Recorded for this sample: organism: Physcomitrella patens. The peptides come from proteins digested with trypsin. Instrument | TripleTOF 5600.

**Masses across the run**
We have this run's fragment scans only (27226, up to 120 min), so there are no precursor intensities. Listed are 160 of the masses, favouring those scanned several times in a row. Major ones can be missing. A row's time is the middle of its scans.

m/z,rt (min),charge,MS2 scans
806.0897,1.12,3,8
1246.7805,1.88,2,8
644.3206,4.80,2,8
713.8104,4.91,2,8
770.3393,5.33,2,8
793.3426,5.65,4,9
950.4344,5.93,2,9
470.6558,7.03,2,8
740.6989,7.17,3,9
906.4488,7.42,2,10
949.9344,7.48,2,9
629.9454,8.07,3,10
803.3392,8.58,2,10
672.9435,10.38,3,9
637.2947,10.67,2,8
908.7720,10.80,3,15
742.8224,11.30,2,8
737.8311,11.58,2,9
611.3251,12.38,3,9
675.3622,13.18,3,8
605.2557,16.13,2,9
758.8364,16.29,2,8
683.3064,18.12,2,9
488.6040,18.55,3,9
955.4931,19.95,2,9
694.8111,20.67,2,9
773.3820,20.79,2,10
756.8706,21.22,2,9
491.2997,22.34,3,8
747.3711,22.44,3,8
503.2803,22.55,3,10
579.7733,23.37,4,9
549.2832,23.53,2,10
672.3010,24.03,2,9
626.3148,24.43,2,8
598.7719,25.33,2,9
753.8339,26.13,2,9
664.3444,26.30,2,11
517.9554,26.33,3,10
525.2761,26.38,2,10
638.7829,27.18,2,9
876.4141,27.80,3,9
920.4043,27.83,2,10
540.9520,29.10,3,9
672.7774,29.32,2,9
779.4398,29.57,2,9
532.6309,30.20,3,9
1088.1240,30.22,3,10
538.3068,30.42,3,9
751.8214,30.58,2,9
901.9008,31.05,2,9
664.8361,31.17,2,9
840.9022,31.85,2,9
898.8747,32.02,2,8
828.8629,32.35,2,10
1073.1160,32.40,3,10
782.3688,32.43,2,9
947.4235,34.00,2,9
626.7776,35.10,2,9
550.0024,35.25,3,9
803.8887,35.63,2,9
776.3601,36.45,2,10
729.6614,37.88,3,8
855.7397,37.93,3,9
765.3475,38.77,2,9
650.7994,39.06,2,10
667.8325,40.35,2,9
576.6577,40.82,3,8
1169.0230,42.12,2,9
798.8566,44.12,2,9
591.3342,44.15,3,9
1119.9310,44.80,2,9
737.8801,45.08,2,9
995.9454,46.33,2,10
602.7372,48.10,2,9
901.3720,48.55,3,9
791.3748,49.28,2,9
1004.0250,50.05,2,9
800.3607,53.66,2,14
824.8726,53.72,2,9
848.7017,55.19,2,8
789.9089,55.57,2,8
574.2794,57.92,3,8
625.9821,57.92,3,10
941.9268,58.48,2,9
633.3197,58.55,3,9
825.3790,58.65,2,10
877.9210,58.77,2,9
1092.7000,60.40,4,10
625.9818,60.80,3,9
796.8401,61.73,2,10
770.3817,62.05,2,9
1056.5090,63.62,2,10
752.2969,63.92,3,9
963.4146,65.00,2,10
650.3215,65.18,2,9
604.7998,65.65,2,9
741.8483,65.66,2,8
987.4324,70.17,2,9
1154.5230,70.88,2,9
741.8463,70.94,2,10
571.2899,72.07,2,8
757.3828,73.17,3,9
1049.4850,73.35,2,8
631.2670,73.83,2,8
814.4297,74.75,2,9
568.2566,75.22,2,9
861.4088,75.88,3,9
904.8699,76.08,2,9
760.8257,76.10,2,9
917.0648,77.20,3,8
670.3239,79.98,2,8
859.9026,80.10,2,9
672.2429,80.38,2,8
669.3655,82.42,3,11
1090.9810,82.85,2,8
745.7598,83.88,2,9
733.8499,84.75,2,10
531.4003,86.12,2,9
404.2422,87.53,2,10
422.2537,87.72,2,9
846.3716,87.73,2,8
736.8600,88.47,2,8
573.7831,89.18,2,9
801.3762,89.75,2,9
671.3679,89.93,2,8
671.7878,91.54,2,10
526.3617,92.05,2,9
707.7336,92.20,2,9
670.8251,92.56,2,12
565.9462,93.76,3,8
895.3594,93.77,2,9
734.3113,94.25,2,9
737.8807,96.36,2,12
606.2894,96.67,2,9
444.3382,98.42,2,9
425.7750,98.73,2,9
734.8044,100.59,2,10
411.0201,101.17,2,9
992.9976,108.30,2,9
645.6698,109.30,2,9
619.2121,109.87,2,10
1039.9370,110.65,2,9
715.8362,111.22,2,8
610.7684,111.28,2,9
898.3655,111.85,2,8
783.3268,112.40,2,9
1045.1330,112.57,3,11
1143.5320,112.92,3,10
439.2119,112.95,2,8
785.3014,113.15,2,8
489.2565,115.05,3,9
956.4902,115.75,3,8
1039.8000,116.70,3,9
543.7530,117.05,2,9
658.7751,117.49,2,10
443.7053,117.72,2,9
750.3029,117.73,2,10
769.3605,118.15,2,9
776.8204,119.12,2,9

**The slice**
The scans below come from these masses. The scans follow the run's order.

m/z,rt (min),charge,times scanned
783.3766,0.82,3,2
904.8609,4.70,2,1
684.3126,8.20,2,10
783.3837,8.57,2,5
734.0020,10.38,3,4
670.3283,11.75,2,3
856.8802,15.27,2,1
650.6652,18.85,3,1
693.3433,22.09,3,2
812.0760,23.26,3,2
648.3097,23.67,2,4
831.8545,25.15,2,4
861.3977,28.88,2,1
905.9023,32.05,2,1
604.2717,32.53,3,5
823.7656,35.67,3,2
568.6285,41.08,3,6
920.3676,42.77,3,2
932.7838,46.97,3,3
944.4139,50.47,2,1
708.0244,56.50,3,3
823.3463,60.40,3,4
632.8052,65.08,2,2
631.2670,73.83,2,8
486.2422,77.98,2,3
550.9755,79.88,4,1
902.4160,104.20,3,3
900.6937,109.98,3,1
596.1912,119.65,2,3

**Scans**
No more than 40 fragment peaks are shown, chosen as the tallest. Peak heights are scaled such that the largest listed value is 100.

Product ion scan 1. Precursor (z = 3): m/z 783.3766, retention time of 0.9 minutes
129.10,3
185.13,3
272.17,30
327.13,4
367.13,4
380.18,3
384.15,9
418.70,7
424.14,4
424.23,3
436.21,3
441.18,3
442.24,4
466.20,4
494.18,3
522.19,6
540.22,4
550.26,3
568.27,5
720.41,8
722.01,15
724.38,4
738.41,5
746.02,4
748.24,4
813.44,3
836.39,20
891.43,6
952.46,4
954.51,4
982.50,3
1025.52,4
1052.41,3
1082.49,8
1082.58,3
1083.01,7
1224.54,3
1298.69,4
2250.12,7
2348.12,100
Assignments: y2 272.17 | y4 540.22 | y7 836.39 | y7(2+) 418.70 | y11 1224.54 | y21(2+) 1082.49 | b2 185.13 | b6 568.27 | b10 952.46 | y4-H3PO4 442.24 | y7-H3PO4 738.41 | y9-H3PO4 954.51 | y10-H3PO4 1025.52 | y13-H3PO4 1298.69 | y16-H3PO4(2+) 813.44 | b5-NH3 436.21 | b6-H2O 550.26
Ranked matches:
#1 LAGPNDGVEVATTASEPAKTS[Phospho]PR	probable, 85%
#2 LAGPNDGVEVATTASEPAKT[Phospho]SPR	unlikely, 5%

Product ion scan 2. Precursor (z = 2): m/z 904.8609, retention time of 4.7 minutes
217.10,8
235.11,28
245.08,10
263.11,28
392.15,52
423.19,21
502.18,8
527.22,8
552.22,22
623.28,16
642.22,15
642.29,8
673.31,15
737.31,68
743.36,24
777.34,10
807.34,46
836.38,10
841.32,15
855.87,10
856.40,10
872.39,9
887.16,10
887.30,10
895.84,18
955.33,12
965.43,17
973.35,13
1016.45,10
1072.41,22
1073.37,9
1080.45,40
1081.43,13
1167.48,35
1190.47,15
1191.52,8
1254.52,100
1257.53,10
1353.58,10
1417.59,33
Assignments: y3 423.19 | y5 623.28 | y6 737.31 | y7 836.38 | y8 965.43 | y9 1080.45 | y10 1167.48 | y11 1254.52 | y12 1417.59 | b2 263.11 | b3 392.15 | b8 973.35 | b9 1072.41 | b8-H2O 955.33 | a2 235.11 | prec-H2O(2+) 895.84 | int. DE 245.08
Ranked matches:
#1 DFEYSSDEVNAEM[Oxidation]EK	confident, 99%

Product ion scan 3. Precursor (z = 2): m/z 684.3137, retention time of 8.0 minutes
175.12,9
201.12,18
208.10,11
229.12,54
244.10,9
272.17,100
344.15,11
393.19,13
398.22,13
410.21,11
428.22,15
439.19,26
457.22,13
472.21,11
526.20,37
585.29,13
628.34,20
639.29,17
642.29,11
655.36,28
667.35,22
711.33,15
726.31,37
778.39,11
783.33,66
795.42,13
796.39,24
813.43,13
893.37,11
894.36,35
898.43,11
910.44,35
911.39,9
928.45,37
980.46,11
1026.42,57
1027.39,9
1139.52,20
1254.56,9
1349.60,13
Assignments: y1 175.12 | y2 272.17 | y4 526.20 | y5 639.29 | y6 726.31 | y7 783.33 | y8 911.39 | y9 1026.42 | y10 1139.52 | y11 1254.56 | b2 229.12 | b4 457.22 | b5 585.29 | y6-H3PO4 628.34 | y8-H3PO4 813.43 | y8-H2O 893.37 | y8-NH3 894.36 | y9-H3PO4 928.45 | b7-H2O 711.33 | a2 201.12 | int. DIDQ 472.21
Ranked matches:
#1 IDIDQGSLSS[Phospho]PR	probable, 95%

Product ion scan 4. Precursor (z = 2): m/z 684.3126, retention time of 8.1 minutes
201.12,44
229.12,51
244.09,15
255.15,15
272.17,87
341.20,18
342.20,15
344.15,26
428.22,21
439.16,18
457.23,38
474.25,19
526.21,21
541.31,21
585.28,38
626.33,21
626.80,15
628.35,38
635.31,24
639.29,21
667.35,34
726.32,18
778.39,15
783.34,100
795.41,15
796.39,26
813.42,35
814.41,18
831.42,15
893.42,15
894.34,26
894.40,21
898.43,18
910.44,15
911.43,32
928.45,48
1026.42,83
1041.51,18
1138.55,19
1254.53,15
The same precursor as scan 3 and at about the same time. Shared peaks include that scan's b4, b5, y2, y5, y6, y7, y9 and y11.
Assignments: y2 272.17 | y3 439.16 | y5 639.29 | y6 726.32 | y7 783.34 | y9 1026.42 | y11 1254.53 | b2 229.12 | b3 342.20 | b4 457.23 | b5 585.28 | y2-NH3 255.15 | y3-H3PO4 341.20 | y5-H3PO4 541.31 | y8-H3PO4 813.42 | y9-H3PO4 928.45 | a2 201.12 | int. DQ 244.09 | int. DID 344.15
Ranked matches:
#1 IDIDQGSLSS[Phospho]PR	confident, 98%

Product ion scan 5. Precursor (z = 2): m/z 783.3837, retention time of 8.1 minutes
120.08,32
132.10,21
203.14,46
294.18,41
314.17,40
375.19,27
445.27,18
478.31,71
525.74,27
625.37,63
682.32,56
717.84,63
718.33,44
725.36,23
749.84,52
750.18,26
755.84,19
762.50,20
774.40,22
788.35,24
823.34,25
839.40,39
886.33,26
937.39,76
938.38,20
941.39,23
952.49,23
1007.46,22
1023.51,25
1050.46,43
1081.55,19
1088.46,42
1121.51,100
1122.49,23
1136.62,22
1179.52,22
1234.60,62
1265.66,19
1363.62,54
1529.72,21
Assignments: y1 132.10 | y2 203.14 | y4 445.27 | y9 941.39 | y10 1088.46 | b5 478.31 | b6 625.37 | b10 1007.46 | b11 1121.51 | b12 1234.60 | b13 1363.62 | y3-H2O 314.17 | b11-H3PO4 1023.51 | b12-H3PO4 1136.62 | b13-H3PO4 1265.66 | Imm-F 120.08
Ranked matches:
#1 LAPPVFGS[Phospho]SANLEAL	possible, 55%
#2 LAPPVFGSS[Phospho]ANLEAL	possible, 40%

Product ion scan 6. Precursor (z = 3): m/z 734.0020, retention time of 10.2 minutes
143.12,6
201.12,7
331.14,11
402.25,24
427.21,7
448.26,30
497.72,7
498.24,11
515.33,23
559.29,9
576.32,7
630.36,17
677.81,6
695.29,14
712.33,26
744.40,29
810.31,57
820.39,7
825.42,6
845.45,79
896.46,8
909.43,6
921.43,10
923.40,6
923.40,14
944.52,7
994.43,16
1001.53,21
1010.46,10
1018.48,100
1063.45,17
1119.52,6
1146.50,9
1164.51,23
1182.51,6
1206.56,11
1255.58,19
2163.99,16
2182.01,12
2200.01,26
Assignments: y4 448.26 | y5 576.32 | y7 820.39 | y8 921.43 | y9 1018.48 | y11 1206.56 | b6 695.29 | b7 810.31 | b8 923.40 | b9 994.43 | b9(2+) 497.72 | b11 1182.51 | y5-NH3 559.29 | b4-H3PO4 427.21 | b5-H3PO4 498.24 | b7-H3PO4 712.33 | b8-H3PO4 825.42 | b9-H3PO4 896.46 | b10-H2O 1063.45 | b11-H2O 1164.51
Ranked matches:
#1 RSNS[Phospho]AVDIASTPTEDQPGFK	possible, 55%
#2 RS[Phospho]NSAVDIASTPTEDQPGFK	possible, 40%
Probably co-isolated: AVC[Carbamidomethyl]VVHNETSTGVTNDIGAVR (3+, m/z 733.70): y4 402.25 | y5 515.33 | y6 630.36 | y7 744.40 | y8 845.45 | b8 909.43 | y9 944.52 | y10 1001.53 | b12 1255.58

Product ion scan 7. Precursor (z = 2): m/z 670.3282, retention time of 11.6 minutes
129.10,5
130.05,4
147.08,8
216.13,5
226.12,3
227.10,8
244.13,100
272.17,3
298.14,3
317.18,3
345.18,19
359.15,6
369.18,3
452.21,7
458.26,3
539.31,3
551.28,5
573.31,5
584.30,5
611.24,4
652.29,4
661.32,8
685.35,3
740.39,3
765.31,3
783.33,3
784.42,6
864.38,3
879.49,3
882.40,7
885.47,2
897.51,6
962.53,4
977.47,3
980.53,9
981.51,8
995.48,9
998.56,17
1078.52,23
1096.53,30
Assignments: y1 147.08 | y2 244.13 | y3 345.18 | y4 458.26 | b2 216.13 | b5 611.24 | b7 783.33 | b8 882.40 | b9 995.48 | b10 1096.53 | y1-NH3 130.05 | y2-NH3 227.10 | y5-H2O 539.31 | b6-H3PO4 584.30 | b7-H3PO4 685.35 | b7-H2O 765.31 | b8-H3PO4 784.42 | b8-H2O 864.38 | b9-H3PO4 897.51 | b9-H2O 977.47 | b10-H3PO4 998.56 | b10-H2O 1078.52 | prec-H2O(2+) 661.32
Ranked matches:
#1 SKS[Phospho]IDATVLTPQ	probable, 95%

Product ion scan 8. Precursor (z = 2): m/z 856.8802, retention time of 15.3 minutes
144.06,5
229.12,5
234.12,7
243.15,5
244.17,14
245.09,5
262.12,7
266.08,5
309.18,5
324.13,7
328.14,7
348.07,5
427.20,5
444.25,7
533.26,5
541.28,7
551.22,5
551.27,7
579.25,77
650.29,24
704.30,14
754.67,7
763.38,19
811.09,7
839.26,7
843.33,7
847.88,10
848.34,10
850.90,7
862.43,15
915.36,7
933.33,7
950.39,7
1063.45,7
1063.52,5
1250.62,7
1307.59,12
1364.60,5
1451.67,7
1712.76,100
Assignments: y2 244.17 | y5 579.25 | y6 650.29 | y7 763.38 | y8 862.43 | y13 1307.59 | y14 1364.60 | y15 1451.67 | b2 262.12 | b10 950.39 | b11 1063.45 | b2-NH3 245.09 | a2 234.12 | prec-H2O(2+) 847.88 | prec 1712.76
Ranked matches:
#1 NFSGGDEGSVLAPGT[Phospho]PK	confident, 99%

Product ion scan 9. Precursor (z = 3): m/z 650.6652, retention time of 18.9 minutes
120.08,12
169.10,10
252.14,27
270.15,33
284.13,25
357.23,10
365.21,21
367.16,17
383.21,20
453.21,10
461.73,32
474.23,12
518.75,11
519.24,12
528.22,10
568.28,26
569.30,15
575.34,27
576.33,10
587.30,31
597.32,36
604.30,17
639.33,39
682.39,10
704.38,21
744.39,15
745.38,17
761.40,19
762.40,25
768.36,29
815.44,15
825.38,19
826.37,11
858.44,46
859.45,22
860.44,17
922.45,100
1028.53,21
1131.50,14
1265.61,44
Assignments: y4 568.28 | y5 639.33 | y6 768.36 | y7 825.38 | y8 922.45 | y8(2+) 461.73 | y9(2+) 518.75 | b6 597.32 | b7 744.39 | b10 1028.53 | y3-CH4SO 357.23 | y8-CH4SO 858.44 | y8-NH3(2+) 453.21 | y16-H2O(2+) 859.45 | int. PA 169.10 | Imm-F 120.08
Ranked matches:
#1 VDPATIFGLNPGEAFM[Oxidation]VR	probable, 90%

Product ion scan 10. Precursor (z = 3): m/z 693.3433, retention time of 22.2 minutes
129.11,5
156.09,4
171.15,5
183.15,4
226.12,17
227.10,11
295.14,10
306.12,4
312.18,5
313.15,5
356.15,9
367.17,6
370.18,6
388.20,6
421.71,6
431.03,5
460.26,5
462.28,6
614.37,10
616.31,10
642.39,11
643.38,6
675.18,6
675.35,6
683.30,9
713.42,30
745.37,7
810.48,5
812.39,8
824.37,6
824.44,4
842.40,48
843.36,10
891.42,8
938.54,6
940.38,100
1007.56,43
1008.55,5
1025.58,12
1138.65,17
Assignments: y8 940.38 | y12(2+) 683.30 | b6 642.39 | b7 713.42 | b8 810.48 | b9 938.54 | b10 1025.58 | b11 1138.65 | y4-H3PO4 388.20 | y6-H3PO4 616.31 | y7-H3PO4 745.37 | y8-H3PO4 842.40 | y8-H3PO4(2+) 421.71 | b10-H2O 1007.56 | b10-NH3 1008.55 | int. PQ 226.12 | int. PEE 356.15
Ranked matches:
#1 KVSEVVAPQSIPEEVS[Phospho]SGR	possible, 50%
#2 KVSEVVAPQSIPEEVSS[Phospho]GR	possible, 40%

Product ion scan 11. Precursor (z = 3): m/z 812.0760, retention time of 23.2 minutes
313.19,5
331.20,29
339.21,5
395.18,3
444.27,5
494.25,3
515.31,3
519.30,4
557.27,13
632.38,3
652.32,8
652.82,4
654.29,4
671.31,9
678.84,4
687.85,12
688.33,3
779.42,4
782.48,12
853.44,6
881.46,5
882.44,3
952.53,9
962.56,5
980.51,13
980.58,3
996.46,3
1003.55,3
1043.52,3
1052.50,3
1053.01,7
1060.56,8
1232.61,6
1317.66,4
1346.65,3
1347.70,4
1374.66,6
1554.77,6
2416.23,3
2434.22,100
Assignments: y3 331.20 | y5 515.31 | y8 782.48 | y10 1060.56 | y13 1317.66 | y17(2+) 882.44 | b5 557.27 | b6 671.31 | b8 881.46 | b9 980.51 | b11 1232.61 | b12(2+) 652.32 | b13 1374.66 | b13(2+) 687.85 | b20(2+) 1052.50 | y3-H2O 313.19 | y10-H3PO4 962.56 | y10-NH3 1043.52 | b6-NH3 654.29 | b13-H2O(2+) 678.84 | b15-H3PO4 1554.77 | b20-H3PO4(2+) 1003.55 | a9 952.53 | prec-H3PO4(3+) 779.42 | prec 2434.22 | int. PVAA 339.21
Ranked matches:
#1 ERGVDNPIVHDAAPT[Phospho]PVAAIPSK	confident, 99%

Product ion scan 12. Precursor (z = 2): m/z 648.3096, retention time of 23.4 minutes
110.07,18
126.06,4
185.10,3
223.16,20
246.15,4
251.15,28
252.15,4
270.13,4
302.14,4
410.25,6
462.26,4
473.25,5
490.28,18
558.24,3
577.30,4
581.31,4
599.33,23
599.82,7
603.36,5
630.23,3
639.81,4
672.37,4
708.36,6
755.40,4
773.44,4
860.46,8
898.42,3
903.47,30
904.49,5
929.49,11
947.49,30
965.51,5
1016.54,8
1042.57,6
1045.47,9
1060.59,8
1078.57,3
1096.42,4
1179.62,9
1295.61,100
Assignments: y2 246.15 | y4 490.28 | y5 603.36 | y9 1045.47 | b2 251.15 | y9-H3PO4 947.49 | y10-H3PO4 1060.59 | a2 223.16 | prec-H3PO4(2+) 599.33 | prec 1295.61 | Imm-H 110.07
Ranked matches:
#1 HLSSTS[Phospho]LPFAR	possible, 45%
#2 HLSST[Phospho]SLPFAR	unlikely, 30%
#3 HLSS[Phospho]TSLPFAR	unlikely, 20%

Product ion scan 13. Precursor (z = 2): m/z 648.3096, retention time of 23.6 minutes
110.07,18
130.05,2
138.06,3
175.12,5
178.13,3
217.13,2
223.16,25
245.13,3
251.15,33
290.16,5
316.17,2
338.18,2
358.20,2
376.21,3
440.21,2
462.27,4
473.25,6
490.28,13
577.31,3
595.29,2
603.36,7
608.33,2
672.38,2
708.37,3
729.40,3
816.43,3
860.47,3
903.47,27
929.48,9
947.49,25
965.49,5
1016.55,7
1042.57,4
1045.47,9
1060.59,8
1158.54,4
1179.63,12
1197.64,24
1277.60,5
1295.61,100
Assignments: y1 175.12 | y4 490.28 | y5 603.36 | y9 1045.47 | y10 1158.54 | b2 251.15 | b3 338.18 | y4-NH3 473.25 | y6-H3PO4 672.38 | y8-H3PO4 860.47 | y9-H3PO4 947.49 | b7-H3PO4 708.37 | a2 223.16 | prec 1295.61 | Imm-H 110.07
Ranked matches:
#1 HLSSTS[Phospho]LPFAR	likely, 75%
#2 HLSS[Phospho]TSLPFAR	unlikely, 15%
#3 HLSST[Phospho]SLPFAR	unlikely, 10%

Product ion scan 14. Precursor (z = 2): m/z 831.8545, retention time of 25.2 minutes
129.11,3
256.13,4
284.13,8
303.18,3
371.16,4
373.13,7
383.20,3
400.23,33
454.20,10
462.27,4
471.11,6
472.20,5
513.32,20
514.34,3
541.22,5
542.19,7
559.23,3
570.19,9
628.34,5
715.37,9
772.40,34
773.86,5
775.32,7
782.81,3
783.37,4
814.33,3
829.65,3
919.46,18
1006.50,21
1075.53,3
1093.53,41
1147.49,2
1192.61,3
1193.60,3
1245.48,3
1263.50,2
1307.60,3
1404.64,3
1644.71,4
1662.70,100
Assignments: y2 303.18 | y3 400.23 | y4 513.32 | y5 628.34 | y6 715.37 | y7 772.40 | y8 919.46 | y9 1006.50 | y10 1093.53 | y11 1192.61 | y12 1307.60 | b4 471.11 | b5 570.19 | b12 1263.50 | y3-NH3 383.20 | y10-H2O 1075.53 | b4-H3PO4 373.13 | b5-H3PO4 472.20 | b6-H3PO4 559.23 | b12-H2O 1245.48 | a5 542.19 | prec 1662.70
Ranked matches:
#1 TSS[Phospho]DVSSFGSDLPQR	possible, 40%
#2 TS[Phospho]SDVSSFGSDLPQR	unlikely, 35%
#3 T[Phospho]SSDVSSFGSDLPQR	unlikely, 25%

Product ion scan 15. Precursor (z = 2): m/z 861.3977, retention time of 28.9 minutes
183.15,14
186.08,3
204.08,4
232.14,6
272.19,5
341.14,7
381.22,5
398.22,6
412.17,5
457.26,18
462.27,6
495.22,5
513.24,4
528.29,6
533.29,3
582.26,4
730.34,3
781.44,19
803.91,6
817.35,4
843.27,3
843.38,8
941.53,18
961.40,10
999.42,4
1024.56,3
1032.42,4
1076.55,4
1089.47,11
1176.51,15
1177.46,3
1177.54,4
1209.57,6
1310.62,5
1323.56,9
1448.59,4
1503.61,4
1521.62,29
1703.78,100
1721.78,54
Assignments: y5 533.29 | y9 941.53 | y11 1209.57 | y12 1310.62 | b4 341.14 | b5 412.17 | b6 513.24 | y9-H2O(2+) 462.27 | y10-H3PO4 1024.56 | b6-H2O 495.22 | b7-H2O 582.26 | prec 1721.78
Ranked matches:
#1 [Gln->pyro-Glu]-QGTAATST[Phospho]PPTIAEVSK	likely, 70%
#2 [Gln->pyro-Glu]-QGTAATS[Phospho]TPPTIAEVSK	unlikely, 15%

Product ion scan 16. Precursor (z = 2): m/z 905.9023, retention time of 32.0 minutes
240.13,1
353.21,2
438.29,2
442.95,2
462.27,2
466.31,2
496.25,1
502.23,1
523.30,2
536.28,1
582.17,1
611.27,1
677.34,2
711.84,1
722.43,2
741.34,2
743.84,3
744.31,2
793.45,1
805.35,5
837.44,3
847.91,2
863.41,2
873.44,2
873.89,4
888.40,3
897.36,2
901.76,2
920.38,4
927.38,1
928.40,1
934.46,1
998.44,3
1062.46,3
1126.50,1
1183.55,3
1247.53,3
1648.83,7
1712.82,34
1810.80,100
Assignments: y5 611.27 | y7 805.35 | y8 920.38 | y10 1062.46 | y12 1247.53 | y15-H3PO4(2+) 743.84 | b4-H3PO4 353.21 | b5-H3PO4 466.31 | b8-H3PO4 722.43 | b9-H3PO4 793.45 | b9-H2O 873.44 | b12-NH3 1183.55
Ranked matches:
#1 ILS[Phospho]GLGQAADGHM[Oxidation]AM[Oxidation]AR	probable, 90%

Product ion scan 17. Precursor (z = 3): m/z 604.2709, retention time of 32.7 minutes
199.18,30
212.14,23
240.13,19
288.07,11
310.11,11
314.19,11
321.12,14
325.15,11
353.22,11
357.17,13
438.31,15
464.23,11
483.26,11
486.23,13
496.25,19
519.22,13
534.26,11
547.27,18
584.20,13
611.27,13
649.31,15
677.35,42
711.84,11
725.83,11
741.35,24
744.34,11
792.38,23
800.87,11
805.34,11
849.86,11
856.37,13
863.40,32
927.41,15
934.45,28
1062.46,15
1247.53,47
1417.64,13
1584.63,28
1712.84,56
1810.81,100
The same neutral mass as scan 16, in a different charge state. Shared peaks include scan 16's y5, y7, y10 and y12.
Assignments: y4 464.23 | y5 611.27 | y7 805.34 | y10 1062.46 | y12 1247.53 | y14 1417.64 | y15 1584.63 | y5-CH4SO 547.27 | y7-CH4SO 741.35 | y8-CH4SO 856.37 | y9-CH4SO 927.41 | b4-H3PO4 353.22 | a2 199.18 | prec 1810.81 | int. DGH 310.11
Ranked matches:
#1 ILS[Phospho]GLGQAADGHM[Oxidation]AM[Oxidation]AR	confident, 99%

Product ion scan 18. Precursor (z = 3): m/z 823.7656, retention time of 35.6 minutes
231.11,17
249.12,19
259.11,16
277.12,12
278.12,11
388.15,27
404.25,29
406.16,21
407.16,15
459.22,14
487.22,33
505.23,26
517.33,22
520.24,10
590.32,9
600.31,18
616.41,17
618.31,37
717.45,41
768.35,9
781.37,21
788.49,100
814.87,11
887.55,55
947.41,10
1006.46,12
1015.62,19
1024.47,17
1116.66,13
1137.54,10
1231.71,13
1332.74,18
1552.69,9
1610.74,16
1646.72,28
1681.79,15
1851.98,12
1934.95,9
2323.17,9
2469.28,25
Assignments: y4 404.25 | y5 517.33 | y6 616.41 | y7 717.45 | y8 788.49 | y9 887.55 | y10 1015.62 | y11 1116.66 | y13 1332.74 | y17 1851.98 | b2 277.12 | b3 406.16 | b4 505.23 | b5 618.31 | b6 781.37 | b8 1024.47 | b9 1137.54 | b14 1681.79 | b21 2323.17 | b2-H2O 259.11 | b3-H2O 388.15 | b4-H2O 487.22 | b5-H2O 600.31 | b8-H2O 1006.46 | b17-H2O 1934.95 | a2 249.12 | a5 590.32 | prec 2469.28 | int. YN 278.12 | int. YNE 407.16 | int. IYNE 520.24
Ranked matches:
#1 EFEVIYNELTDTQVATVISAVK	confident, 99%

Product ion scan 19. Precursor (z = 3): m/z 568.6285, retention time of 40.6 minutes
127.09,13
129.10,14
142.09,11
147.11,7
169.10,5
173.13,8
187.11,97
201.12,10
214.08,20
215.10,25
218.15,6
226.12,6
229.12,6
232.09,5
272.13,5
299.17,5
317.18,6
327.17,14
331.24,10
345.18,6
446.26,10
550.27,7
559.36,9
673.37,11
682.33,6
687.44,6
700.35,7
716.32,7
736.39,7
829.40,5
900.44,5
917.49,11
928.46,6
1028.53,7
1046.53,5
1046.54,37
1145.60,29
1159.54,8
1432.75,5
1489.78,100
Assignments: y1 147.11 | y2 218.15 | y3 331.24 | y4 446.26 | y5 559.36 | y6 687.44 | y8 917.49 | y9 1046.54 | y10 1145.60 | y12(2+) 673.37 | y13 1432.75 | y14 1489.78 | b2 215.10 | b3 272.13 | y1-H2O 129.10 | y2-NH3 201.12 | y9-H2O 1028.53 | y14-H2O(2+) 736.39 | a2 187.11 | int. GSS-H2O 214.08 | int. VE 229.12 | int. GSS 232.09 | int. GSSL 345.18
Ranked matches:
#1 DVGSSLVEDDKIDLAK	confident, 99%

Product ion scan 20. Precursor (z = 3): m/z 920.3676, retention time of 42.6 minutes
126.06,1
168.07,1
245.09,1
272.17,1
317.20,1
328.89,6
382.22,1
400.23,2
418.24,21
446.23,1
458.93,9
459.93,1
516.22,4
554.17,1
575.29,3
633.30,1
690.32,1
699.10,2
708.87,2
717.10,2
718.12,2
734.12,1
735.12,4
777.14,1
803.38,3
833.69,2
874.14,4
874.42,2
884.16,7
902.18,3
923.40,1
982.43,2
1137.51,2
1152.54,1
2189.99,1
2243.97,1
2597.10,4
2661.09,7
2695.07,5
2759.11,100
Assignments: y3 317.20 | y4 446.23 | y5 575.29 | y6 690.32 | y7 803.38 | y15(2+) 923.40 | y12-H3PO4(2+) 708.87 | y15-H3PO4(2+) 874.42 | prec 2759.11
Ranked matches:
#1 YPM[Oxidation]EDM[Oxidation]DESDFIRQS[Phospho]LDEEAAR	likely, 80%
#2 YPM[Oxidation]EDM[Oxidation]DES[Phospho]DFIRQSLDEEAAR	unlikely, 10%

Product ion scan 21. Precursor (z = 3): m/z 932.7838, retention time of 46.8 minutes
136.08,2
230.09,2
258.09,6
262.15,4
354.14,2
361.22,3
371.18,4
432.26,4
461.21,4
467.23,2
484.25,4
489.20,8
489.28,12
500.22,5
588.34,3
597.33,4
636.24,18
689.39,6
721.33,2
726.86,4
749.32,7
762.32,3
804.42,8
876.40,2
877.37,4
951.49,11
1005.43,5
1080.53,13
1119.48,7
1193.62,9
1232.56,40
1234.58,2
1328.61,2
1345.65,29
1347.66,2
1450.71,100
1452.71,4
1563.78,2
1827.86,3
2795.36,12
Assignments: y2 262.15 | y3 361.22 | y4 432.26 | y5 489.28 | y6 588.34 | y7 689.39 | y8 804.42 | y9 951.49 | y10 1080.53 | y11 1193.62 | y13 1450.71 | y14 1563.78 | b4-NH3 489.20 | b15-H2O 1827.86 | int. PC[Carbamidomethyl] 258.09 | int. IPC[Carbamidomethyl] 371.18 | int. IQQN 484.25 | int. PC[Carbamidomethyl]IE 500.22 | Imm-Y 136.08
Ranked matches:
#1 QVDYMIQQNLIPC[Carbamidomethyl]IEFDTVGAVSR	probable, 90%

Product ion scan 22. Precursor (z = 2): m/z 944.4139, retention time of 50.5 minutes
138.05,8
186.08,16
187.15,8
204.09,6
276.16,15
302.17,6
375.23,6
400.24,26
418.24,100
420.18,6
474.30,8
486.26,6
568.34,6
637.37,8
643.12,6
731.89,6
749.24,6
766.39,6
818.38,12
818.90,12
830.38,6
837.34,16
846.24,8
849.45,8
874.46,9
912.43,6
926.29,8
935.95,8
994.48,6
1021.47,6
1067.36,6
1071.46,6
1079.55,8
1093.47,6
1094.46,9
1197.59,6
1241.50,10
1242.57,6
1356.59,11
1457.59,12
Assignments: y2 276.16 | y3 375.23 | y4 474.30 | y5 637.37 | y8 1094.46 | y11 1457.59 | y13(2+) 837.34 | b3 302.17 | y7-H3PO4 849.45 | a2 187.15
Ranked matches:
#1 TLSETDFM[Oxidation]T[Phospho]EYVVTR	probable, 85%

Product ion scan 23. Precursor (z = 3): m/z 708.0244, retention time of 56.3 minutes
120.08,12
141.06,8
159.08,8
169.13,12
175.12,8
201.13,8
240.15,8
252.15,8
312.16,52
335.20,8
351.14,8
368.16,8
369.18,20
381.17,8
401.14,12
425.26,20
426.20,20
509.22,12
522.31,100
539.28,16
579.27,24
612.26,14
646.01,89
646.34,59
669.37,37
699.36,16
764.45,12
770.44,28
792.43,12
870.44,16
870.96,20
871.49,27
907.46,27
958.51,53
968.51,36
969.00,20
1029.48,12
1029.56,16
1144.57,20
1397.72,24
Assignments: y1 175.12 | y3 425.26 | y4 522.31 | y5 669.37 | y5(2+) 335.20 | y6 770.44 | y7 871.49 | y8 958.51 | y9 1029.56 | y10 1144.57 | y13 1397.72 | y13(2+) 699.36 | y16(2+) 870.44 | y18(2+) 968.51 | b6 612.26 | int. PVD 312.16 | int. GPVD 369.18 | int. PVDN 426.20 | int. PVDNL 539.28 | Imm-F 120.08
Ranked matches:
#1 GEPVDNLGPVDASTTFPIHR	confident, 99%

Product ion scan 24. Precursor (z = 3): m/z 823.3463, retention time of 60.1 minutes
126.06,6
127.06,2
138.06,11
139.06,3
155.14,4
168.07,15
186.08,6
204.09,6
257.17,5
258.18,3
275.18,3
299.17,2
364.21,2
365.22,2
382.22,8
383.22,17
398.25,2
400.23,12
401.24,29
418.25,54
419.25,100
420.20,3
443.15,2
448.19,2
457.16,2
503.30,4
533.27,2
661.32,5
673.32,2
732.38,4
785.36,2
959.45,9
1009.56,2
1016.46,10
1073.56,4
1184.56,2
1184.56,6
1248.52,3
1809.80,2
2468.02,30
Assignments: y4 503.30 | y8 959.45 | y9 1016.46 | y11 1184.56 | b5 448.19 | y17-H3PO4 1809.80 | prec 2468.02
Ranked matches:
#1 ADGGFIM[Oxidation]SAS[Phospho]HNPAGPDEDWGIK	possible, 55%
#2 ADGGFIM[Oxidation]S[Phospho]ASHNPAGPDEDWGIK	unlikely, 35%

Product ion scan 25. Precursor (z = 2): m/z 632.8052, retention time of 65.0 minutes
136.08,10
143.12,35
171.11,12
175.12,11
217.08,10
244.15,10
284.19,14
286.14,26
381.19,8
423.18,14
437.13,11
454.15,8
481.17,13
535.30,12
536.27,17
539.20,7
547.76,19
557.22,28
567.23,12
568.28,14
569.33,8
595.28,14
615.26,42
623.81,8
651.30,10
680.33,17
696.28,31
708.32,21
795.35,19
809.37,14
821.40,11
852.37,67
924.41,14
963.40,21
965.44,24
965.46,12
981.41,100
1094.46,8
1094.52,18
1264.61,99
Assignments: y1 175.12 | y3 696.28 | y4 809.37 | y5 924.41 | y6 981.41 | y7 1094.52 | y7(2+) 547.76 | b2 171.11 | b3 284.19 | b6 569.33 | y6-H2O 963.40 | y8-H2O(2+) 595.28 | a2 143.12 | prec-H2O(2+) 623.81 | prec 1264.61 | int. IGD 286.14
Ranked matches:
#1 GLIGDIIC[Glutathione]R	probable, 90%

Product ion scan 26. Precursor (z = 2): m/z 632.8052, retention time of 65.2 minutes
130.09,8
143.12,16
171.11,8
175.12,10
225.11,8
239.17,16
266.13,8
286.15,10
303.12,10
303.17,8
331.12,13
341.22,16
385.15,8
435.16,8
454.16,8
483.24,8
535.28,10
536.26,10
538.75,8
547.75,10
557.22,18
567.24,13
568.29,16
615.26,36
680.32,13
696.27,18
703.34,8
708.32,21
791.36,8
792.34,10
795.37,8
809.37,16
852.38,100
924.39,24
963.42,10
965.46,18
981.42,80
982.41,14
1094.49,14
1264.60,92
The same precursor as scan 25 and at about the same time. Shared peaks include that scan's y1, y3, y4, y5, y6 and y7(2+).
Assignments: y1 175.12 | y3 696.27 | y4 809.37 | y5 924.39 | y6 981.42 | y7 1094.49 | y7(2+) 547.75 | b4 341.22 | y4-NH3 792.34 | y7-H2O(2+) 538.75 | prec 1264.60
Ranked matches:
#1 GLIGDIIC[Glutathione]R	probable, 90%

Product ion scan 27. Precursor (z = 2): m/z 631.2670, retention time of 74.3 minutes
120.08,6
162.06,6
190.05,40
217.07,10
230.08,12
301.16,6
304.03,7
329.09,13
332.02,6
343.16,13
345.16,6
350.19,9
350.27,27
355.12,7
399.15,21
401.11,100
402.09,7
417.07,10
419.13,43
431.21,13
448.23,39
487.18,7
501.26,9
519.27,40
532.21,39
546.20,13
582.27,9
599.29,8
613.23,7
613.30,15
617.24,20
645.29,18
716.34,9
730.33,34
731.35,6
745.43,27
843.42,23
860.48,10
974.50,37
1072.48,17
Assignments: y3 399.15 | y4 546.20 | y5 617.24 | y6 730.33 | y7 843.42 | y9 1072.48 | b1 190.05 | b3 419.13 | b4 532.21 | b5 645.29 | b6 716.34 | y3-H3PO4 301.16 | y4-H3PO4 448.23 | y5-H3PO4 519.27 | y7-H3PO4 745.43 | y8-H3PO4 860.48 | y9-H3PO4 974.50 | b3-CH4SO 355.12 | b3-H2O 401.11 | b3-NH3 402.09 | a1 162.06 | int. ND 230.08 | Imm-F 120.08
Ranked matches:
#1 [Acetyl]-M[Oxidation]NDLLAFS[Phospho]GR	confident, 99%

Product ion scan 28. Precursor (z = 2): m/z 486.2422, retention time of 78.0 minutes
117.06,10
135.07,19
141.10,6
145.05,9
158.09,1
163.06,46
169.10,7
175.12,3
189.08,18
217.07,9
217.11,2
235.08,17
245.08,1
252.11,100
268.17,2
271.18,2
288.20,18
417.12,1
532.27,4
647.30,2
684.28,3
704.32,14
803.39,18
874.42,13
Assignments: y1 175.12 | y2 288.20 | y4 532.27 | y7 803.39 | y8 874.42 | b2 169.10 | b7 684.28 | y1-NH3 158.09 | y2-NH3 271.18 | a2 141.10
Ranked matches:
#1 PAAAEEDIR	confident, 99%

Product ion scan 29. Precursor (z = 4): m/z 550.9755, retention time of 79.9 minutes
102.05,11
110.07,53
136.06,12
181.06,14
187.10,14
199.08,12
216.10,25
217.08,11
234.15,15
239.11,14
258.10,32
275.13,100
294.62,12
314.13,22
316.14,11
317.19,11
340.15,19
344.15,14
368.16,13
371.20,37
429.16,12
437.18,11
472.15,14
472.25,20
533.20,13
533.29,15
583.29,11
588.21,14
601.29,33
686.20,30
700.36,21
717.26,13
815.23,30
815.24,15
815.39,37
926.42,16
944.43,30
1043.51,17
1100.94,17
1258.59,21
Assignments: y2 234.15 | y3 371.20 | y4 472.25 | y5 601.29 | y6 700.36 | y7 815.39 | y8 944.43 | y9 1043.51 | y11 1258.59 | b2 275.13 | b5 686.20 | b6 815.24 | b7(2+) 472.15 | y5-H2O 583.29 | y8-H2O 926.42 | b5-H3PO4 588.21 | b5-H3PO4(2+) 294.62 | b6-H3PO4 717.26 | prec(2+) 1100.94 | int. QS 216.10 | int. TH 239.11 | int. VED 344.15 | Imm-E 102.05 | Imm-H 110.07
Ranked matches:
#1 HHT[Phospho]DDEQSQVEDVETHSK	confident, 99%

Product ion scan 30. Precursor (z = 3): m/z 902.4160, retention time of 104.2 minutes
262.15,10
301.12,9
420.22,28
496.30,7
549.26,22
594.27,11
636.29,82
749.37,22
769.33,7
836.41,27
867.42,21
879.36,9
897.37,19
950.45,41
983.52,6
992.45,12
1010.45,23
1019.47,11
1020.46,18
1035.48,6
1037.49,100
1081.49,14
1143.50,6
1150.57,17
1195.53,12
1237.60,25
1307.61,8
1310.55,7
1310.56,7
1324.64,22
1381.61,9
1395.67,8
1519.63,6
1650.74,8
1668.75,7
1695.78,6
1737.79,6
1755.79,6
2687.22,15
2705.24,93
Assignments: y2 262.15 | y4 420.22 | y5 549.26 | y6 636.29 | y7 749.37 | y8 836.41 | y9 950.45 | y10 1037.49 | y11 1150.57 | y12 1237.60 | y13 1324.64 | y14 1395.67 | y17 1695.78 | b5 594.27 | b8 897.37 | b9 1010.45 | b10 1081.49 | b11 1195.53 | b12 1310.56 | b13 1381.61 | b16 1668.75 | b17 1755.79 | b20(2+) 1035.48 | b22(2+) 1143.50 | y10-H2O 1019.47 | y10-NH3 1020.46 | y13-NH3 1307.61 | b8-H2O 879.36 | b9-H2O 992.45 | b10-H3PO4 983.52 | b15-H2O(2+) 769.33 | b16-H2O 1650.74 | b17-H2O 1737.79 | prec 2705.24 | int. AND 301.12
Ranked matches:
#1 KAS[Phospho]NISDTIANDASSLSNSISEGTSR	probable, 90%
#2 KASNIS[Phospho]DTIANDASSLSNSISEGTSR	unlikely, 10%

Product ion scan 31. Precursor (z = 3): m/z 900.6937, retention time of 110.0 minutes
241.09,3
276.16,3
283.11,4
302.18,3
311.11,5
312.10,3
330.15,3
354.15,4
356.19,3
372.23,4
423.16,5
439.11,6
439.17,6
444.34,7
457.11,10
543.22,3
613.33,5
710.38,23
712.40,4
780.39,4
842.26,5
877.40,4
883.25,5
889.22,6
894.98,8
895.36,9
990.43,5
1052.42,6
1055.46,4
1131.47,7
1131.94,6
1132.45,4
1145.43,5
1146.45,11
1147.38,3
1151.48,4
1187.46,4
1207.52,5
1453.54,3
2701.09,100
Assignments: none
Ranked matches: no confident match

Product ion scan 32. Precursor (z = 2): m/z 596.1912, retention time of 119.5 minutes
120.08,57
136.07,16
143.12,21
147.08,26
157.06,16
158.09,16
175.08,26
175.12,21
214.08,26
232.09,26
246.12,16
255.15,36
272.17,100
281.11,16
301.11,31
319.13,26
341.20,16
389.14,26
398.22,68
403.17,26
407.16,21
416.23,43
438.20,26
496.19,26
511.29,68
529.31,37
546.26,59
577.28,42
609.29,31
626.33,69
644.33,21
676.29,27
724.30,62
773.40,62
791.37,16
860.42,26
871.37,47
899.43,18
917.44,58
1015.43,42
Assignments: none
Ranked matches: unassigned

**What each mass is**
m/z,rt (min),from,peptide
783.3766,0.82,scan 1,LAGPNDGVEVATTASEPAKTS[Phospho]PR (site uncertain)
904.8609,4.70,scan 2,DFEYSSDEVNAEM[Oxidation]EK
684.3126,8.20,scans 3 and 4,IDIDQGSLSS[Phospho]PR
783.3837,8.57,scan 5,LAPPVFGS[Phospho]SANLEAL (site uncertain)
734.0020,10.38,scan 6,RSNS[Phospho]AVDIASTPTEDQPGFK (site uncertain)
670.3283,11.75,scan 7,SKS[Phospho]IDATVLTPQ
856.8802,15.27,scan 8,NFSGGDEGSVLAPGT[Phospho]PK
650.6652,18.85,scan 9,VDPATIFGLNPGEAFM[Oxidation]VR
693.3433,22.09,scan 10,KVSEVVAPQSIPEEVS[Phospho]SGR (site uncertain)
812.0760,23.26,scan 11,ERGVDNPIVHDAAPT[Phospho]PVAAIPSK
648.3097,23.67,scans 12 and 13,HLSSTS[Phospho]LPFAR (site uncertain)
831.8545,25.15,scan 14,TSS[Phospho]DVSSFGSDLPQR (site uncertain)
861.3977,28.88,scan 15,[Gln->pyro-Glu]-QGTAATST[Phospho]PPTIAEVSK (site uncertain)
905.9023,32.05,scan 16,ILS[Phospho]GLGQAADGHM[Oxidation]AM[Oxidation]AR
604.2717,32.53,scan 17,ILS[Phospho]GLGQAADGHM[Oxidation]AM[Oxidation]AR
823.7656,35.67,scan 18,EFEVIYNELTDTQVATVISAVK
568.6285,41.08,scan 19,DVGSSLVEDDKIDLAK
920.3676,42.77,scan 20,YPM[Oxidation]EDM[Oxidation]DESDFIRQS[Phospho]LDEEAAR (site uncertain)
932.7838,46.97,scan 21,QVDYMIQQNLIPC[Carbamidomethyl]IEFDTVGAVSR
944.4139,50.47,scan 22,TLSETDFM[Oxidation]T[Phospho]EYVVTR
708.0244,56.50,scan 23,GEPVDNLGPVDASTTFPIHR
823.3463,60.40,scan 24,ADGGFIM[Oxidation]SAS[Phospho]HNPAGPDEDWGIK (site uncertain)
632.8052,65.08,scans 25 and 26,GLIGDIIC[Glutathione]R
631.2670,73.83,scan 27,[Acetyl]-M[Oxidation]NDLLAFS[Phospho]GR
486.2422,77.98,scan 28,PAAAEEDIR
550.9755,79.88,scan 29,HHT[Phospho]DDEQSQVEDVETHSK
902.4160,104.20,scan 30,KAS[Phospho]NISDTIANDASSLSNSISEGTSR (site uncertain)
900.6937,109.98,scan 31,unknown
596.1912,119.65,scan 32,unknown